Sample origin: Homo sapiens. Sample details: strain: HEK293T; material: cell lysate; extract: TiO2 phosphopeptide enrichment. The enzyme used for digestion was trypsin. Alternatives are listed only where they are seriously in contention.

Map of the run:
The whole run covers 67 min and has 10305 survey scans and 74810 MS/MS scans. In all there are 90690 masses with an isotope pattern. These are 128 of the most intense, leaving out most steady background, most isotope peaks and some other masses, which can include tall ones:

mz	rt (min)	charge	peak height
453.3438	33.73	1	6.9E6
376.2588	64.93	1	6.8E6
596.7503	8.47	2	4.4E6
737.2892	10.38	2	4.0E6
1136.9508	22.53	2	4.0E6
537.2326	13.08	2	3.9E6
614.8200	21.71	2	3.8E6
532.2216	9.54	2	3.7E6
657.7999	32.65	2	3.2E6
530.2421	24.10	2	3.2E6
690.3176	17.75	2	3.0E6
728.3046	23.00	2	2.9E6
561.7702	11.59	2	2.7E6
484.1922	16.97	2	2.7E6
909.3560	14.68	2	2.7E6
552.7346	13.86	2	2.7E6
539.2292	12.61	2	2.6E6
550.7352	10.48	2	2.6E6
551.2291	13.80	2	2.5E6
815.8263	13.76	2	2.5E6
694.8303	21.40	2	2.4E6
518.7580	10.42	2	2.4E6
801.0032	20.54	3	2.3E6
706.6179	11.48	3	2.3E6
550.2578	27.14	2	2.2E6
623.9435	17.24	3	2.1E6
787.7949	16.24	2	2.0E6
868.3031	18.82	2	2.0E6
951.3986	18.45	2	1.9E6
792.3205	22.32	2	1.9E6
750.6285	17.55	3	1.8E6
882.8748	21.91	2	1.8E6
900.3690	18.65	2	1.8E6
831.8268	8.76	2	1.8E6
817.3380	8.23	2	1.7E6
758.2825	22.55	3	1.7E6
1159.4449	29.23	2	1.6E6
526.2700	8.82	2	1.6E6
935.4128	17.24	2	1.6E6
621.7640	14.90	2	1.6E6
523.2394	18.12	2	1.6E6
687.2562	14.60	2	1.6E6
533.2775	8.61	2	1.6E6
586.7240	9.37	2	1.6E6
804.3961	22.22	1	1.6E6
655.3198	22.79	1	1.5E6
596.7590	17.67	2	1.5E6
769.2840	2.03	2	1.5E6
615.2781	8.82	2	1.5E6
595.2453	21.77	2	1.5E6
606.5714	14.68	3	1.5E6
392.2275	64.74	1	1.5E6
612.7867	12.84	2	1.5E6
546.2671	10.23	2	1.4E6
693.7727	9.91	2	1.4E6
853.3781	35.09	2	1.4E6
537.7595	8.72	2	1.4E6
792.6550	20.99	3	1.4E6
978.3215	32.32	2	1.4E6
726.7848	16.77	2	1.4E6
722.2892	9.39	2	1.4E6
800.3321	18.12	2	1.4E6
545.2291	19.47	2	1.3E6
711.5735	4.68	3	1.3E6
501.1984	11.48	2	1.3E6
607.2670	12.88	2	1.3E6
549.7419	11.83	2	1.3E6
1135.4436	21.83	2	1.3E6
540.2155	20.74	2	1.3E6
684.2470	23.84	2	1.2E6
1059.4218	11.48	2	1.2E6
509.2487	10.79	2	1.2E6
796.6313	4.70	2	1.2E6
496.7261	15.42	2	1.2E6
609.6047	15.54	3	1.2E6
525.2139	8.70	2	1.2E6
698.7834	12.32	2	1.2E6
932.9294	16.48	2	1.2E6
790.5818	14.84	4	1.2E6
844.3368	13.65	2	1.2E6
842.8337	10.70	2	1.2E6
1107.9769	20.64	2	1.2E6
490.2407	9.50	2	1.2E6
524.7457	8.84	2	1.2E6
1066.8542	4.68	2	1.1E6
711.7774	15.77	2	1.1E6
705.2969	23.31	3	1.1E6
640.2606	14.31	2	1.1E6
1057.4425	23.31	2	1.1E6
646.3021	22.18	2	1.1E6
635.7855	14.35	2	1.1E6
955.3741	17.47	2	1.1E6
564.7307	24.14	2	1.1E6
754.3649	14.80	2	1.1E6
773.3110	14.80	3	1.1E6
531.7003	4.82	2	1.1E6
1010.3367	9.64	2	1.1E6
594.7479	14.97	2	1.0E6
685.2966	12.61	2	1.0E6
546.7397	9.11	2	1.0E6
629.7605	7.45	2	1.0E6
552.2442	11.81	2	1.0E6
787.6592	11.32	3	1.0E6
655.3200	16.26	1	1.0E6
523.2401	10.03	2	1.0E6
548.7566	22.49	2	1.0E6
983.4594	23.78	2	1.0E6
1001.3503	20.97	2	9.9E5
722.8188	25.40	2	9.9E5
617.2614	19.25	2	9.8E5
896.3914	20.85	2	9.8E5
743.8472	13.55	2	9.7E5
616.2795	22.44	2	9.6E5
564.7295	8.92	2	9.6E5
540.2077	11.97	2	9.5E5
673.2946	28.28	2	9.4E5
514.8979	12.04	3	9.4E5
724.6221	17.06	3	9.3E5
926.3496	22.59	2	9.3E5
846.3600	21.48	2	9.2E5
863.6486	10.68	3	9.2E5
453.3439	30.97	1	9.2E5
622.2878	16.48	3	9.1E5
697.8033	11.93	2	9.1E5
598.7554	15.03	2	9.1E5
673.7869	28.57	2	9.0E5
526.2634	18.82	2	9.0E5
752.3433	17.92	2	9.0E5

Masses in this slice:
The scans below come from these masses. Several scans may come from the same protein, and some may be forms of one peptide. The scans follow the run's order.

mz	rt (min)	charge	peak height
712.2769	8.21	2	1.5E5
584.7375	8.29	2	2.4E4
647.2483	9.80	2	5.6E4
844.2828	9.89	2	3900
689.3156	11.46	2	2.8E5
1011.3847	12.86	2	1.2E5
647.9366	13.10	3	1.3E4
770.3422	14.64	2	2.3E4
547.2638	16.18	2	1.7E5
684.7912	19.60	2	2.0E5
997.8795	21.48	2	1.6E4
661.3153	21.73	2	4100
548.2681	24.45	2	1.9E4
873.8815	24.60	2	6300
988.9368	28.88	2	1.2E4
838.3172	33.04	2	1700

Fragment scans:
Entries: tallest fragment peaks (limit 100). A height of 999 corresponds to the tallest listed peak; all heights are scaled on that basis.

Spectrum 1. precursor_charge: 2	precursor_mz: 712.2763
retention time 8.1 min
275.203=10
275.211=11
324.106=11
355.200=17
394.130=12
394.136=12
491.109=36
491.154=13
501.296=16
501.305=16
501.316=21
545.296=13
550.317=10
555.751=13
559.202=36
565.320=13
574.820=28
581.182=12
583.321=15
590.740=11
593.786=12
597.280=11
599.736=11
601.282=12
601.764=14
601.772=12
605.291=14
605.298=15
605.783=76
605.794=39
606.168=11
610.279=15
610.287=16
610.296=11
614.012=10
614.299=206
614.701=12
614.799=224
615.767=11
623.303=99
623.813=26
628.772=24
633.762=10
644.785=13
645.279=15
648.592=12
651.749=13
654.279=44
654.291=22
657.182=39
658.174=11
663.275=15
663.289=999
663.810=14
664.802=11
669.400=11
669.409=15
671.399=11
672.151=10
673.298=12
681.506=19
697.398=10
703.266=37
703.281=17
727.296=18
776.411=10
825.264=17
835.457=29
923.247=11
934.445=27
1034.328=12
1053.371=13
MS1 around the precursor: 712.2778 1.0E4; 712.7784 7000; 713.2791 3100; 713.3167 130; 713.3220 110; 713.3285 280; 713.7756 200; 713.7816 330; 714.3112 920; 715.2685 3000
Top candidate: S[+79.9663]RS[+79.9663]PS[+79.9663]PAPEKK (40%)
Peak labels: 663.289 -> precursor-H3PO4^2+; 657.182 -> b5-H3PO4; 703.266 -> precursor-H2O^2+; 491.109 -> b3; 835.457 -> y8-H3PO4; 628.772 -> y10^2+; 355.200 -> internal PEK; 825.264 -> b7-H3PO4; 501.305 -> y4; 923.247 -> b7; 669.400 -> y6; 275.211 -> y2; 324.106 -> b2

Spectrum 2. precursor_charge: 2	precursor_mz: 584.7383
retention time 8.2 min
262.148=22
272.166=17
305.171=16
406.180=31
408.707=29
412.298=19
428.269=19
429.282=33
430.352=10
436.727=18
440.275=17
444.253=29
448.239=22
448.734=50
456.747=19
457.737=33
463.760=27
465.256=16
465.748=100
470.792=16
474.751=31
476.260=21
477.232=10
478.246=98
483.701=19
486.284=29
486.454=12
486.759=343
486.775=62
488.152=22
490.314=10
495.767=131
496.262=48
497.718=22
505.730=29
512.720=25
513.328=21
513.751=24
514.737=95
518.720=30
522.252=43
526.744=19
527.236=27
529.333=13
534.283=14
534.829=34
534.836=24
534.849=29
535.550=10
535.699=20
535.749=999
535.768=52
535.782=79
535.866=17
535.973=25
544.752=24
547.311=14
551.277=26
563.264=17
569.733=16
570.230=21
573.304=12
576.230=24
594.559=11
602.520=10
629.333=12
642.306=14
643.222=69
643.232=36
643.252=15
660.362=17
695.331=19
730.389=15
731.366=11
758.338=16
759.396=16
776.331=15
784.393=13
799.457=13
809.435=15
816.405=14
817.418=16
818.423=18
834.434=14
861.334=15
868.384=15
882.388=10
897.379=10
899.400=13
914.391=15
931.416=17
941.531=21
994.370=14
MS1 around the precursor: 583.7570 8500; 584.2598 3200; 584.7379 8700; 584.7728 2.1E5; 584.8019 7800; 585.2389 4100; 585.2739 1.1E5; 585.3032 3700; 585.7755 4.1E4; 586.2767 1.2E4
Top candidate: S[+79.9663]RSYS[+79.9663]PRR (65%); SRS[+79.9663]YS[+79.9663]PRR (10%); S[+79.9663]RSY[+79.9663]SPRR (5%)
Too few site-determining ions to place the modification firmly.
Peak labels, taking the likeliest candidate: 535.749 -> precursor-H3PO4^2+; 643.222 -> b5-H3PO4; 576.230 -> precursor-NH3^2+; 428.269 -> y3; 660.362 -> y5-H3PO4; 758.338 -> y5; 994.370 -> b7

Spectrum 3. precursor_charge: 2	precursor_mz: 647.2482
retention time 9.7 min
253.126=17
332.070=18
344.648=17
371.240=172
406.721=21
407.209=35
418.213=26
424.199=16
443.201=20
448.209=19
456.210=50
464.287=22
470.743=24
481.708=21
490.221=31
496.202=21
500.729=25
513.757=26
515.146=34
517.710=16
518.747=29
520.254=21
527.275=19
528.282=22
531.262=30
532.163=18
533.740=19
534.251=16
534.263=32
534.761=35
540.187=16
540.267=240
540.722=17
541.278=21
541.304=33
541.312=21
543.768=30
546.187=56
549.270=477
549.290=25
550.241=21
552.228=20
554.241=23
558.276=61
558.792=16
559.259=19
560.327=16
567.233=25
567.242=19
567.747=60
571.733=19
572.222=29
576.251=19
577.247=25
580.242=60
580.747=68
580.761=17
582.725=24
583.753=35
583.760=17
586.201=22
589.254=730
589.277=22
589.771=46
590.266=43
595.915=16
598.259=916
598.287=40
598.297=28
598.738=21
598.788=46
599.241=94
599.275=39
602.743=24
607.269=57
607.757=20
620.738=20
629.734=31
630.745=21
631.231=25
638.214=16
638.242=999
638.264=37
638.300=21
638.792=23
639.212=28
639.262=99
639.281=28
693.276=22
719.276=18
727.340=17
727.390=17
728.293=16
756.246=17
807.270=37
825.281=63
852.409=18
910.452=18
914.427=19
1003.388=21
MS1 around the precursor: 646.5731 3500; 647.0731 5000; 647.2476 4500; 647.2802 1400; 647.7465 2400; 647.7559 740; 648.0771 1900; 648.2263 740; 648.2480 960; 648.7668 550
Top candidate: ESS[+79.9663]RDTS[+79.9663]PVR (80%); ES[+79.9663]SRDTS[+79.9663]PVR (15%)
Too few site-determining ions to place the modification firmly.
Peak labels, taking the likeliest candidate: 638.242 -> precursor-H2O^2+; 598.259 -> precursor-H3PO4^2+; 371.240 -> y3; 825.281 -> b7-H3PO4; 490.221 -> y8-H3PO4^2+; 639.281 -> y5; 582.725 -> y9^2+; 541.312 -> y5-H3PO4; 406.721 -> y7-H3PO4^2+; 533.740 -> y9-H3PO4^2+; 756.246 -> b6; 540.187 -> b4

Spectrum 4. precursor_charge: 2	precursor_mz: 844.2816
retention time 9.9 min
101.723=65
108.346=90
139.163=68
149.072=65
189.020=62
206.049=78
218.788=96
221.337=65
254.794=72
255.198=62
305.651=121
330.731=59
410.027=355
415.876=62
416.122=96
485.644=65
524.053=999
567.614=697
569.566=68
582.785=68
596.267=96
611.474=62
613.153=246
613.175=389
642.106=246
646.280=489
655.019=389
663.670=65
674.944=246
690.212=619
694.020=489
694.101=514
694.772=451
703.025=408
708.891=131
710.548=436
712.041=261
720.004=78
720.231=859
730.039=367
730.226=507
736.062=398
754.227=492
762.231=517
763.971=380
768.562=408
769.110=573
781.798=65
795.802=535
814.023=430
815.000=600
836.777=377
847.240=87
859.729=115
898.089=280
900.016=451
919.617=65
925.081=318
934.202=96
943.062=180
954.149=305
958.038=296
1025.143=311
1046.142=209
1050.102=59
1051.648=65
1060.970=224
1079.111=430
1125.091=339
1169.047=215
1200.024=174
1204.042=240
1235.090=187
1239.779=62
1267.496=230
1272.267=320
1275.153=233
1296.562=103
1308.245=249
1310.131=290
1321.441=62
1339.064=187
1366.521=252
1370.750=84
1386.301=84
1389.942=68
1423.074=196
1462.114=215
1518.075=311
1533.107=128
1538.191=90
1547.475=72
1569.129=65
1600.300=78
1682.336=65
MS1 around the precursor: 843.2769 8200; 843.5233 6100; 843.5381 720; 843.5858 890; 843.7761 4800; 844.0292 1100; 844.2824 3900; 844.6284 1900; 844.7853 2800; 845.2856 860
Top candidate: T[+79.9663]SNDDKQES[+79.9663]C[+57.0215]SEK (25%); T[+79.9663]SNDDKQESC[+57.0215]S[+79.9663]EK (20%); TS[+79.9663]NDDKQES[+79.9663]C[+57.0215]SEK (5%)
Too few site-determining ions to place the modification firmly.
Peak labels, taking the likeliest candidate: 690.212 -> y5; 762.231 -> b12-H2O^2+; 613.153 -> b5

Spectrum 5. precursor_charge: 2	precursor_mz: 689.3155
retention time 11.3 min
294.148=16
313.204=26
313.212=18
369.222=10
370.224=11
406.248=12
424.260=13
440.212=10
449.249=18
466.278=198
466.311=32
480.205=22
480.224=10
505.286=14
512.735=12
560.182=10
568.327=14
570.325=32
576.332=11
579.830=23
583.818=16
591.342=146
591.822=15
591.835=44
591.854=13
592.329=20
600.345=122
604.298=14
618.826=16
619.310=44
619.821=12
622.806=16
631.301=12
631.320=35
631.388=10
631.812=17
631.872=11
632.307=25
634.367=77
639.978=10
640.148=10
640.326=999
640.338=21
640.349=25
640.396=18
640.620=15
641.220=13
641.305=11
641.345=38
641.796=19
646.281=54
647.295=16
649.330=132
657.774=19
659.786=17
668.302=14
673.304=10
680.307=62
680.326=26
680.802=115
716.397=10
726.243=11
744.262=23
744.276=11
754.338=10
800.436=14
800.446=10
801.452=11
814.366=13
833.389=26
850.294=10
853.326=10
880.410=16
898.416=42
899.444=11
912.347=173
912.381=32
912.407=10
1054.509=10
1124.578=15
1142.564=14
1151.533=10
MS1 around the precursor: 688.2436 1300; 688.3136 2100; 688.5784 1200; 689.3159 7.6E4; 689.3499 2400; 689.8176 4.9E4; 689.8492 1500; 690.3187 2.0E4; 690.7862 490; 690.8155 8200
Top candidate: RRS[+79.9663]PS[+79.9663]PAPPPR (99%)
Peak labels: 640.326 -> precursor-H3PO4^2+; 466.278 -> y4; 912.347 -> b7; 680.802 -> precursor-NH3^2+; 634.367 -> y6; 680.307 -> precursor-H2O^2+; 646.281 -> b5-H3PO4; 898.416 -> y8; 744.262 -> b5; 480.205 -> b3; 313.212 -> b2; 449.249 -> y4-NH3; 880.410 -> y8-H2O; 814.366 -> b7-H3PO4; 726.243 -> b5-H2O; 369.222 -> y3; 800.446 -> y8-H3PO4

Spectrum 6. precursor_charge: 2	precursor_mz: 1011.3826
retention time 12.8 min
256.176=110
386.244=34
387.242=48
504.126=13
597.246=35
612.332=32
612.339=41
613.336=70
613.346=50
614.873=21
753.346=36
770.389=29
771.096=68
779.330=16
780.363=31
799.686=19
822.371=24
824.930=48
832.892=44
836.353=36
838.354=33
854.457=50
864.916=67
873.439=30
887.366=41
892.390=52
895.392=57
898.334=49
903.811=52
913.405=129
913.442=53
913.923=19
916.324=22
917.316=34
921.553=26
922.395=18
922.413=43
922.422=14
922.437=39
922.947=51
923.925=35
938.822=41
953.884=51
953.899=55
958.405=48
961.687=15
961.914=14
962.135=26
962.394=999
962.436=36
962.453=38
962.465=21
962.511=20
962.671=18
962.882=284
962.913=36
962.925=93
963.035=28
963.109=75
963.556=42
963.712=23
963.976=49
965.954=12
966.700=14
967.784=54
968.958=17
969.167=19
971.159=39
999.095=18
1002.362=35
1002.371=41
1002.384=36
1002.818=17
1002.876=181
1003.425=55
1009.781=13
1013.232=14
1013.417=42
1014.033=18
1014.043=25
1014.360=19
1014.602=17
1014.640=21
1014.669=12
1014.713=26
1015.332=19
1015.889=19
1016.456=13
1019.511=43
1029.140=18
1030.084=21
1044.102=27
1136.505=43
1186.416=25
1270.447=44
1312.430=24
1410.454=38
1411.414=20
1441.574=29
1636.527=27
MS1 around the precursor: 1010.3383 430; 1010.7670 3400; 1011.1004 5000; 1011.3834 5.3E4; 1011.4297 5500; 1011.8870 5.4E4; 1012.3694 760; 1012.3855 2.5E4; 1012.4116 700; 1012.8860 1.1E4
Top candidate: RVS[+79.9663]SSRS[+79.9663]VS[+79.9663]GS[+79.9663]PEPAAK (15%); RVSS[+79.9663]SRS[+79.9663]VS[+79.9663]GS[+79.9663]PEPAAK (15%); RVSSS[+79.9663]RS[+79.9663]VS[+79.9663]GS[+79.9663]PEPAAK (10%)
Too few site-determining ions to place the modification firmly.
Peak labels, taking the likeliest candidate: 962.394 -> precursor-H3PO4^2+; 1002.876 -> precursor-NH3^2+; 256.176 -> b2; 1002.371 -> precursor-H2O^2+; 753.346 -> b6; 836.353 -> y8; 1002.384 -> b8-NH3; 597.246 -> b5; 386.244 -> y4; 612.332 -> y6; 1636.527 -> b13; 1186.416 -> b9; 822.371 -> b7-H3PO4; 1312.430 -> b11-H3PO4; 779.330 -> y7

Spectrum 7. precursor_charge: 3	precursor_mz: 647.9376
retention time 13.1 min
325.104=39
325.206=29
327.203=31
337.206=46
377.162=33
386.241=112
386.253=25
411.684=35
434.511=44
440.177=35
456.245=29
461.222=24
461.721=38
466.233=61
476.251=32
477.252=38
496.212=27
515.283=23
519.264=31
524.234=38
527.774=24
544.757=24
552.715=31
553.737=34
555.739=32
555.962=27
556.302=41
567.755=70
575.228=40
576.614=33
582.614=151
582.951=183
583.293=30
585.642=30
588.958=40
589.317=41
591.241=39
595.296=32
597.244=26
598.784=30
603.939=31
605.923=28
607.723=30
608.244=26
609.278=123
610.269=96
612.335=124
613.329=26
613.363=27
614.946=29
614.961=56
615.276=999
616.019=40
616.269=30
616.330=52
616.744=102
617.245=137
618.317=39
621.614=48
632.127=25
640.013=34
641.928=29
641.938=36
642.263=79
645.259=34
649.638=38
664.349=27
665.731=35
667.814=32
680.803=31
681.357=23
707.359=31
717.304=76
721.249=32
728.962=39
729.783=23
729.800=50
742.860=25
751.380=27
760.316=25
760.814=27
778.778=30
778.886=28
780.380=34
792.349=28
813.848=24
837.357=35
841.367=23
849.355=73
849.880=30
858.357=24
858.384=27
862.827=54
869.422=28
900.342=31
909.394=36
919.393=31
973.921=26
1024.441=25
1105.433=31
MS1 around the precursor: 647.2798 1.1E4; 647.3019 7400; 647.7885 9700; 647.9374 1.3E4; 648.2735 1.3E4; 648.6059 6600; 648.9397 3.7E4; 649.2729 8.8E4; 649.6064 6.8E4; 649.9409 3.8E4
Top candidate: RVS[+79.9663]SSRS[+79.9663]VSGS[+79.9663]PEPAAK (35%); RVS[+79.9663]SS[+79.9663]RSVSGS[+79.9663]PEPAAK (10%); RVS[+79.9663]SSRS[+79.9663]VS[+79.9663]GSPEPAAK (10%); RVSS[+79.9663]SRS[+79.9663]VSGS[+79.9663]PEPAAK (10%)
Too few site-determining ions to place the modification firmly.
Peak labels, taking the likeliest candidate: 615.276 -> precursor-H3PO4^3+; 617.245 -> b11-H3PO4^2+ 13C; 612.335 -> y6; 386.241 -> y4; 616.744 -> b11-H3PO4^2+; 642.263 -> precursor-NH3^3+; 849.355 -> b16-H3PO4^2+; 466.233 -> internal PEPAA; 862.827 -> b15^2+; 729.800 -> b13-H3PO4^2+; 665.731 -> b11^2+; 411.684 -> b7-H3PO4^2+; 667.814 -> y13-H3PO4^2+; 778.778 -> b13^2+; 641.928 -> precursor-H2O^3+; 760.814 -> y14^2+ 13C; 597.244 -> b5; 760.316 -> y14^2+; 461.222 -> b8-H3PO4^2+; 813.848 -> b15-H3PO4^2+; 515.283 -> y5; 681.357 -> y7-H3PO4

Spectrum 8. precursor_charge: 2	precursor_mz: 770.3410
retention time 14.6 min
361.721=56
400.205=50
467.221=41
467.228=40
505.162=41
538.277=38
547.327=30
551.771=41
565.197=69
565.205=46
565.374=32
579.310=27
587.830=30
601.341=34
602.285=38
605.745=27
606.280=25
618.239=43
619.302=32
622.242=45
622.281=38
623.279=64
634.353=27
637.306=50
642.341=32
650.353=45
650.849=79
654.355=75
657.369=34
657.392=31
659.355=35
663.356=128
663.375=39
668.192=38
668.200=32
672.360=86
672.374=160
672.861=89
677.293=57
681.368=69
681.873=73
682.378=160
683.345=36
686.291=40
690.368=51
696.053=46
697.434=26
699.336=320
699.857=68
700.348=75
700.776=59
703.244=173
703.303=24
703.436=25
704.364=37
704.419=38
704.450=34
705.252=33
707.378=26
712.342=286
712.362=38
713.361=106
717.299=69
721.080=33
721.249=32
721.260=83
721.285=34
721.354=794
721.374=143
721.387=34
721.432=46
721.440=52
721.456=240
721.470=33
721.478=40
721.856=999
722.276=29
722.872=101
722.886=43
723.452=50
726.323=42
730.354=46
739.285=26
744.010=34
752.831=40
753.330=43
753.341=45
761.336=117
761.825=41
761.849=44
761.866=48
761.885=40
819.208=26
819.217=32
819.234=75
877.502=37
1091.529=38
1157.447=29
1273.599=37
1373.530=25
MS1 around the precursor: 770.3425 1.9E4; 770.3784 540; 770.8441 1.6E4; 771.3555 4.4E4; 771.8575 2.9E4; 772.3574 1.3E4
Top candidate: APQTS[+79.9663]SS[+79.9663]PPPVRR (40%); APQT[+79.9663]SSS[+79.9663]PPPVRR (30%); APQTS[+79.9663]S[+79.9663]SPPPVRR (10%); APQT[+79.9663]SS[+79.9663]SPPPVRR (5%)
Too few site-determining ions to place the modification firmly.
Peak labels, taking the likeliest candidate: 721.354 -> precursor-H3PO4^2+; 761.336 -> precursor-H2O^2+; 721.260 -> b7-H3PO4; 819.234 -> b7; 677.293 -> y11-H2O^2+; 721.440 -> y6; 637.306 -> y11-H3PO4^2+; 565.205 -> b5; 761.825 -> precursor-NH3^2+; 686.291 -> y11^2+; 467.228 -> b5-H3PO4; 704.419 -> y6-NH3; 877.502 -> y8-H3PO4; 1273.599 -> y11-H3PO4

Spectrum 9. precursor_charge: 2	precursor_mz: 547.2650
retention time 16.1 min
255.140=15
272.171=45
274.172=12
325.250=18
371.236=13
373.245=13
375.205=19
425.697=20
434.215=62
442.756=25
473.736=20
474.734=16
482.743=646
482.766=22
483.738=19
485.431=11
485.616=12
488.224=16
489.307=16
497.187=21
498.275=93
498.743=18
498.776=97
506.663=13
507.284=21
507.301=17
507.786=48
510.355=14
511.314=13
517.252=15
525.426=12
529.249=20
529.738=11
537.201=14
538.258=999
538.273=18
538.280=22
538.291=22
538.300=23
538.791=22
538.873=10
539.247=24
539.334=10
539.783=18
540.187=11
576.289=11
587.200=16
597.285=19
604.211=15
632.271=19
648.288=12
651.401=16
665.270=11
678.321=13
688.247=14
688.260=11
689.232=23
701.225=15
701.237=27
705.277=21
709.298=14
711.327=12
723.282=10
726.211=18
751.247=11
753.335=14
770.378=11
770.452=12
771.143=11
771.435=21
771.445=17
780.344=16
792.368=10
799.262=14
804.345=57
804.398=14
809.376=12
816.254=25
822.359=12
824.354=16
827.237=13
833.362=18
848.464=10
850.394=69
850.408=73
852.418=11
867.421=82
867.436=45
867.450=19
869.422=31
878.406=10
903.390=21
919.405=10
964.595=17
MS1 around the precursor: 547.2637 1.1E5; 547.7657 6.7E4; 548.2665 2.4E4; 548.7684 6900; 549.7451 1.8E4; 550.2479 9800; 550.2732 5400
Top candidate: EPPY[+79.9663]RVPR (99%)
Peak labels: 538.258 -> precursor-H2O^2+; 482.743 -> y7^2+; 498.776 -> precursor-H3PO4^2+ 13C; 498.275 -> precursor-H3PO4^2+; 867.421 -> y6; 850.394 -> y6-NH3; 434.215 -> y6^2+; 804.345 -> b6-H2O; 272.171 -> y2; 497.187 -> internal PY[+79.9663]R; 705.277 -> b5-H2O; 425.697 -> y6-NH3^2+; 753.335 -> y5-NH3; 371.236 -> y3; 822.359 -> b6; 770.378 -> y5; 919.405 -> b7; 723.282 -> b5

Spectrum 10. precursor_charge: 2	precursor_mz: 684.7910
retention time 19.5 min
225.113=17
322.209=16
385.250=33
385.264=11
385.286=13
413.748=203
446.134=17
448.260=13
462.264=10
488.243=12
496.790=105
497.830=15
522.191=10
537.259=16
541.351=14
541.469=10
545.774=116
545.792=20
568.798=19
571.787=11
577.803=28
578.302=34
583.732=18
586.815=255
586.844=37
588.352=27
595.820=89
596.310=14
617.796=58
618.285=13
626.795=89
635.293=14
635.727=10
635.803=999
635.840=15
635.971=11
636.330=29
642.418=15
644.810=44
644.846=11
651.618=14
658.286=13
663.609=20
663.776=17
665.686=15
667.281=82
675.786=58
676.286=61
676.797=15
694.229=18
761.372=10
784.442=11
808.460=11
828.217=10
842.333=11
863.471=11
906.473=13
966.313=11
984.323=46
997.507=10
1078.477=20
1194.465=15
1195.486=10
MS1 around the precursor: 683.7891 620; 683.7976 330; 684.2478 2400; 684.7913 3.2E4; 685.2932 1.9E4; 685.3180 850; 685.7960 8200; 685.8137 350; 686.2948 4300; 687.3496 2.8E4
Top candidate: [-17.0265]-QS[+79.9663]PS[+79.9663]PSTRPIR (95%)
Peak labels: 635.803 -> precursor-H3PO4^2+; 413.748 -> y7^2+; 545.774 -> y9^2+; 496.790 -> y9-H3PO4^2+; 676.286 -> precursor-NH3^2+; 675.786 -> precursor-H2O^2+; 984.323 -> b8; 385.250 -> y3; 537.259 -> y9-NH3^2+; 1194.465 -> b10; 541.351 -> y4; 448.260 -> y8-H3PO4^2+; 488.243 -> y8-H2O^2+; 966.313 -> b8-H2O; 828.217 -> b7

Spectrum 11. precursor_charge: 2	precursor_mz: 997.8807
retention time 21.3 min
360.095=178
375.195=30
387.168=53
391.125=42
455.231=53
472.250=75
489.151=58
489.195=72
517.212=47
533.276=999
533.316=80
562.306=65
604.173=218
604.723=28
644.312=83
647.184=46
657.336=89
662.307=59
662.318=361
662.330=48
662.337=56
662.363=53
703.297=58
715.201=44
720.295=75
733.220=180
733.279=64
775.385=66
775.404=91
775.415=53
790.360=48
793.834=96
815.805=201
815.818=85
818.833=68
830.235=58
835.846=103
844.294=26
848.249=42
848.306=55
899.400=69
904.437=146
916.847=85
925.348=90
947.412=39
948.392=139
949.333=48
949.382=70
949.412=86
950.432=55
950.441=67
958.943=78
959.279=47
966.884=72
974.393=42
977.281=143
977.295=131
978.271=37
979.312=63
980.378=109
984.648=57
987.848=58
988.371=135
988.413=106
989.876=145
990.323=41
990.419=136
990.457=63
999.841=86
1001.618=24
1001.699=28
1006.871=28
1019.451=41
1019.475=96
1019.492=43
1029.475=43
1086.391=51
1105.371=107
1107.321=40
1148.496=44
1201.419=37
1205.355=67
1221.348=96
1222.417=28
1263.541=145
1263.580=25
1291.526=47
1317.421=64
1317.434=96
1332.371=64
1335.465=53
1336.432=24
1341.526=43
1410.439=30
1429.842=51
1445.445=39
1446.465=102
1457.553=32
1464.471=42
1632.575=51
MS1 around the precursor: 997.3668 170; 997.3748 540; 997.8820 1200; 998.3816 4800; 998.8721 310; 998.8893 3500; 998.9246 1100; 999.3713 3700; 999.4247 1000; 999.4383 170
Top candidate: unknown

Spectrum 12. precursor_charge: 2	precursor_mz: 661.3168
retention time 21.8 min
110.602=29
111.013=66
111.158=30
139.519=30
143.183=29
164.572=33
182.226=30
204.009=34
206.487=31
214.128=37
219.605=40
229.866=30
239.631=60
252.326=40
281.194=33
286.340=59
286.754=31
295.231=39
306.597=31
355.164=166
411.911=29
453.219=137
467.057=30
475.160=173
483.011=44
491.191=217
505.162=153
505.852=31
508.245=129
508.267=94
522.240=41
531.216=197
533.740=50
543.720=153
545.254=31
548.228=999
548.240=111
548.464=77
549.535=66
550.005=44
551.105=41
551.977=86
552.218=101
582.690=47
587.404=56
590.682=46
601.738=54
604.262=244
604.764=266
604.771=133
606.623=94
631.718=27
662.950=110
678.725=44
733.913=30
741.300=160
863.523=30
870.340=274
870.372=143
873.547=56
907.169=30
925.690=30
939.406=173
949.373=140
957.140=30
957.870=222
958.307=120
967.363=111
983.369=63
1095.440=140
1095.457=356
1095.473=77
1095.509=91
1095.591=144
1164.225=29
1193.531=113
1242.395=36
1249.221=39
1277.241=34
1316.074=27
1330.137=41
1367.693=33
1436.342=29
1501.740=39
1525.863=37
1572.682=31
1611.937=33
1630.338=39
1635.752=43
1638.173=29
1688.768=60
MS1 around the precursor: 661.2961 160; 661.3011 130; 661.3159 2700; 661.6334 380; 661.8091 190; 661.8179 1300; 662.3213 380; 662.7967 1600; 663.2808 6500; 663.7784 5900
Top candidate: LLPQEHVY[+79.9663]DK (95%)
Peak labels: 548.228 -> y8^2+; 1095.457 -> y8; 870.340 -> y6; 491.191 -> y7-NH3^2+; 355.164 -> internal PQE; 741.300 -> y5; 505.162 -> y3; 604.771 -> y9^2+; 522.240 -> b8-NH3^2+

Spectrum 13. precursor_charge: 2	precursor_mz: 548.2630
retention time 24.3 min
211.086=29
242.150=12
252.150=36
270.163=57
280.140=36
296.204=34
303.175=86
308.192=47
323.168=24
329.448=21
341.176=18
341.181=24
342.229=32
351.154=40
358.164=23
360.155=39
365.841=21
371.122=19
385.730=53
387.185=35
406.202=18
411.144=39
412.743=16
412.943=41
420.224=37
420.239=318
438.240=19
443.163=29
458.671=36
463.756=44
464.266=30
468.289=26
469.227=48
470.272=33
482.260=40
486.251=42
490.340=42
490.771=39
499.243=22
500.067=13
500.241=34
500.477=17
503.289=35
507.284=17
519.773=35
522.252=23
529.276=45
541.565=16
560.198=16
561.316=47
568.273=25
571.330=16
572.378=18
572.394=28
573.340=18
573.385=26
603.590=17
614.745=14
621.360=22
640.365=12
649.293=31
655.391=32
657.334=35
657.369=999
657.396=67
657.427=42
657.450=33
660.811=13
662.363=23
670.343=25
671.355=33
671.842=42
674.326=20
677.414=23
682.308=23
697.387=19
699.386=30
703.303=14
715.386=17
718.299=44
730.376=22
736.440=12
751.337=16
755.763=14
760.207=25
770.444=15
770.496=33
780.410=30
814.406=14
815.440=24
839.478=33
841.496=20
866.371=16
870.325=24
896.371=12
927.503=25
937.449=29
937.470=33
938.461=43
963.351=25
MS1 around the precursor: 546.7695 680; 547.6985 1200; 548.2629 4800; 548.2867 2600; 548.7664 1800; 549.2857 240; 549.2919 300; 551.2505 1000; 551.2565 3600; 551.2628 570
Top candidate: ASS[+79.9663]LPGSLQR (98%)
Peak labels: 657.369 -> y6; 420.239 -> y8-H3PO4^2+; 303.175 -> y2; 385.730 -> y7^2+; 469.227 -> y8^2+; 463.756 -> y9-H3PO4^2+; 503.289 -> y4; 839.478 -> y8-H3PO4; 937.449 -> y8; 341.181 -> b4-H3PO4; 438.240 -> b5-H3PO4; 770.444 -> y7; 242.150 -> internal LQ

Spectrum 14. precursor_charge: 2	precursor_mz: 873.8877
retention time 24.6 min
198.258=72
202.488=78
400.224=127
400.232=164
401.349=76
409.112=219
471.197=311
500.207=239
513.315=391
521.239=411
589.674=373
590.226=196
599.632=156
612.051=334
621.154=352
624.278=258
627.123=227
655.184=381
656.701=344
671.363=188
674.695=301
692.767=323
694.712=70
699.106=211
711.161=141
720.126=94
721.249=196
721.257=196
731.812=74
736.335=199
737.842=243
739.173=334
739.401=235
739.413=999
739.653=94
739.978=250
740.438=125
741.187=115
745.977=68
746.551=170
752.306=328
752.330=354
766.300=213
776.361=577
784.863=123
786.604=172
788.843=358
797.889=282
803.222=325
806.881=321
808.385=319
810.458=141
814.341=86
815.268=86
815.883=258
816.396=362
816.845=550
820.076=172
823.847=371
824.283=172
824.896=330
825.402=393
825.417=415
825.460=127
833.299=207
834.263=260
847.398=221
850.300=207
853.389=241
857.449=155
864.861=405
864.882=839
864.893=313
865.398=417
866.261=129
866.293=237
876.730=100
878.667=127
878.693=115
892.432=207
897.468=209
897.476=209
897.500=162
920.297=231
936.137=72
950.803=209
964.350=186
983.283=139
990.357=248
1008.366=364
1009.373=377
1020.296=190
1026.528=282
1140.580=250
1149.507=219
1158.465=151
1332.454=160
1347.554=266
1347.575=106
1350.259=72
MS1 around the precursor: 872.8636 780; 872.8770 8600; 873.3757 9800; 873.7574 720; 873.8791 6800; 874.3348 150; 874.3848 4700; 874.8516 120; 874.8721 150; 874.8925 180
Top candidate: GPSS[+79.9663]PTNESAPELPQR (65%); GPS[+79.9663]SPTNESAPELPQR (30%)
Too few site-determining ions to place the modification firmly.
Peak labels, taking the likeliest candidate: 739.413 -> y6; 864.882 -> precursor-H2O^2+; 825.402 -> precursor-H3PO4^2+ 13C; 513.315 -> y4; 1009.373 -> b10 13C; 1008.366 -> b10; 752.330 -> b8-H3PO4; 824.896 -> precursor-H3PO4^2+; 1026.528 -> y9; 1347.554 -> b13; 1140.580 -> y10; 990.357 -> b10-H2O; 920.297 -> b9-NH3; 409.112 -> b4; 897.476 -> y8; 850.300 -> b8; 721.257 -> b7; 400.232 -> y3; 810.458 -> y7

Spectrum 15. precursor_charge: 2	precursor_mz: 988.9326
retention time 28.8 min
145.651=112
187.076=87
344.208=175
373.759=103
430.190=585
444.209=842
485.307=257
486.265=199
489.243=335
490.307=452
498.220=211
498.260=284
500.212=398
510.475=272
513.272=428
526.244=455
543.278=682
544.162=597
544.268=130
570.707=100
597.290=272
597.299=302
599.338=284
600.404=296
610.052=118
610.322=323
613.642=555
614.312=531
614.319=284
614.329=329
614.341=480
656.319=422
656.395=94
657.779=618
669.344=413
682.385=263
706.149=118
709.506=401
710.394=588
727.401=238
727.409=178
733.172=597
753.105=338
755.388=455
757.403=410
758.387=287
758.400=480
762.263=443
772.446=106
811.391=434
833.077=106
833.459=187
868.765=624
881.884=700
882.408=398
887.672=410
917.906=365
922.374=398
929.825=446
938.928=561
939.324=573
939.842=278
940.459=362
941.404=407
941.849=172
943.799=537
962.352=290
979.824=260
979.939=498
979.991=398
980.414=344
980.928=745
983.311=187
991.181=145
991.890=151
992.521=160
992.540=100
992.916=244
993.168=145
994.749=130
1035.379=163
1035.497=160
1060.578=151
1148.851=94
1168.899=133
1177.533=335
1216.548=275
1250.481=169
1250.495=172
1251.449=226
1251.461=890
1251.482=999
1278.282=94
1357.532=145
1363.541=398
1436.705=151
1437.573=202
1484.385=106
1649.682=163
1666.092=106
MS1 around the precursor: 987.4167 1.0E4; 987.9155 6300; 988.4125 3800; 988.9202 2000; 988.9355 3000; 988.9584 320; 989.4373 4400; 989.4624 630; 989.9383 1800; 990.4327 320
Top candidate: SQIDVALSQDSTY[+79.9663]QGER (90%)
Peak labels: 444.209 -> b4; 543.278 -> b5; 614.312 -> b6; 979.939 -> precursor-H2O^2+; 1363.541 -> y11; 980.414 -> precursor-NH3^2+; 489.243 -> y4; 597.290 -> b6-NH3; 727.401 -> b7; 1250.481 -> y10; 1035.379 -> y8

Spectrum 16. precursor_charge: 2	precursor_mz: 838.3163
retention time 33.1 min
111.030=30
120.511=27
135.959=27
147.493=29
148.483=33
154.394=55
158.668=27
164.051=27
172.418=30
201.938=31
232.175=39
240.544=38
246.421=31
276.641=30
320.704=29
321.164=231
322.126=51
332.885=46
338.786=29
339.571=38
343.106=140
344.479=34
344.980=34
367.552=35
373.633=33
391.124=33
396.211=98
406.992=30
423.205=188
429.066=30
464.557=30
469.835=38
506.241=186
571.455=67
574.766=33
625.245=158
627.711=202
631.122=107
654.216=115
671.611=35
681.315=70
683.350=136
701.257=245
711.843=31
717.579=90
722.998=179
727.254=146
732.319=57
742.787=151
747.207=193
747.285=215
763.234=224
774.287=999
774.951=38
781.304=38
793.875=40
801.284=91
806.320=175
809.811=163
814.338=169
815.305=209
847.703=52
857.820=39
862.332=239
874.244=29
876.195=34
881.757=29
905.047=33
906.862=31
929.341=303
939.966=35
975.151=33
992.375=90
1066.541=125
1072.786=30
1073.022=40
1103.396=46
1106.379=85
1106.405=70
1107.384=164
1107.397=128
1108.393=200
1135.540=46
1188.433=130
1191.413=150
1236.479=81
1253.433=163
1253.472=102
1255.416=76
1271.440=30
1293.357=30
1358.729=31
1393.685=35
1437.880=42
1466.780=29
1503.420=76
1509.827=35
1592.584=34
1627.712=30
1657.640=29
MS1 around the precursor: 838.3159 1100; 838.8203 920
Top candidate: GAFFM[+15.9949]DEDEEVY[+79.9663]K (95%)
Peak labels: 774.287 -> y11^2+; 929.341 -> b8; 862.332 -> y6; 747.285 -> y5; 423.205 -> b4; 506.241 -> b5-CH4SO; 806.320 -> precursor-CH4SO^2+; 809.811 -> y12^2+; 1253.433 -> y9; 801.284 -> y12-NH3^2+; 1106.405 -> y8

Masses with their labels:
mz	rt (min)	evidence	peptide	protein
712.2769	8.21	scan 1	S[+79.9663]RS[+79.9663]PS[+79.9663]PAPEKK (only a guess)	SRRM1, if the peptide is right
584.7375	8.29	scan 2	S[+79.9663]RSYS[+79.9663]PRR (uncertain)	SRRM1 (or a close relative), if the peptide is right
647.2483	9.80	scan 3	ESS[+79.9663]RDTS[+79.9663]PVR (site uncertain)	CLASP2
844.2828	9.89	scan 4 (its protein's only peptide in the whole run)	T[+79.9663]SNDDKQES[+79.9663]C[+57.0215]SEK (only a guess)	FSIP1, if the peptide is right (rests on one peptide)
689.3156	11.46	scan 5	RRS[+79.9663]PS[+79.9663]PAPPPR	SRRM1
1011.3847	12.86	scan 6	RVS[+79.9663]SSRS[+79.9663]VS[+79.9663]GS[+79.9663]PEPAAK (only a guess)	SRRM1, if the peptide is right
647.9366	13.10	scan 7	RVS[+79.9663]SSRS[+79.9663]VSGS[+79.9663]PEPAAK (only a guess)	SRRM1, if the peptide is right
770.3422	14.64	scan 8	APQTS[+79.9663]SS[+79.9663]PPPVRR (site uncertain)	SRRM1
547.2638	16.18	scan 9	EPPY[+79.9663]RVPR	MATR3
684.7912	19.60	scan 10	[-17.0265]-QS[+79.9663]PS[+79.9663]PSTRPIR	SRRM1
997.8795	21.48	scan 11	no label	-
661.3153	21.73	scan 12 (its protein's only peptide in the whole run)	LLPQEHVY[+79.9663]DK	BBS5 (rests on one peptide)
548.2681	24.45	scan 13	ASS[+79.9663]LPGSLQR	CLASP2
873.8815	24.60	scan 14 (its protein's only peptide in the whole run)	GPSS[+79.9663]PTNESAPELPQR (site uncertain)	WIPF2 (rests on one peptide)
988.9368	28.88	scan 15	SQIDVALSQDSTY[+79.9663]QGER	UPF1
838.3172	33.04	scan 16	GAFFM[+15.9949]DEDEEVY[+79.9663]K	MFAP1

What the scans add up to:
- Scans 3 and 13: 2 peptides of CLIP-associating protein 2 (CLASP2, O75122). These scans cover residues 358-367 and 535-544 of its 1294 residues.
- Scans 5, 8 and 10: 3 peptides of Serine/arginine repetitive matrix protein 1 (SRRM1, Q8IYB3). These scans cover residues 558-568, 690-702 and 712-722 of its 904 residues. Scans 1, 2, 6 and 7 may belong here too.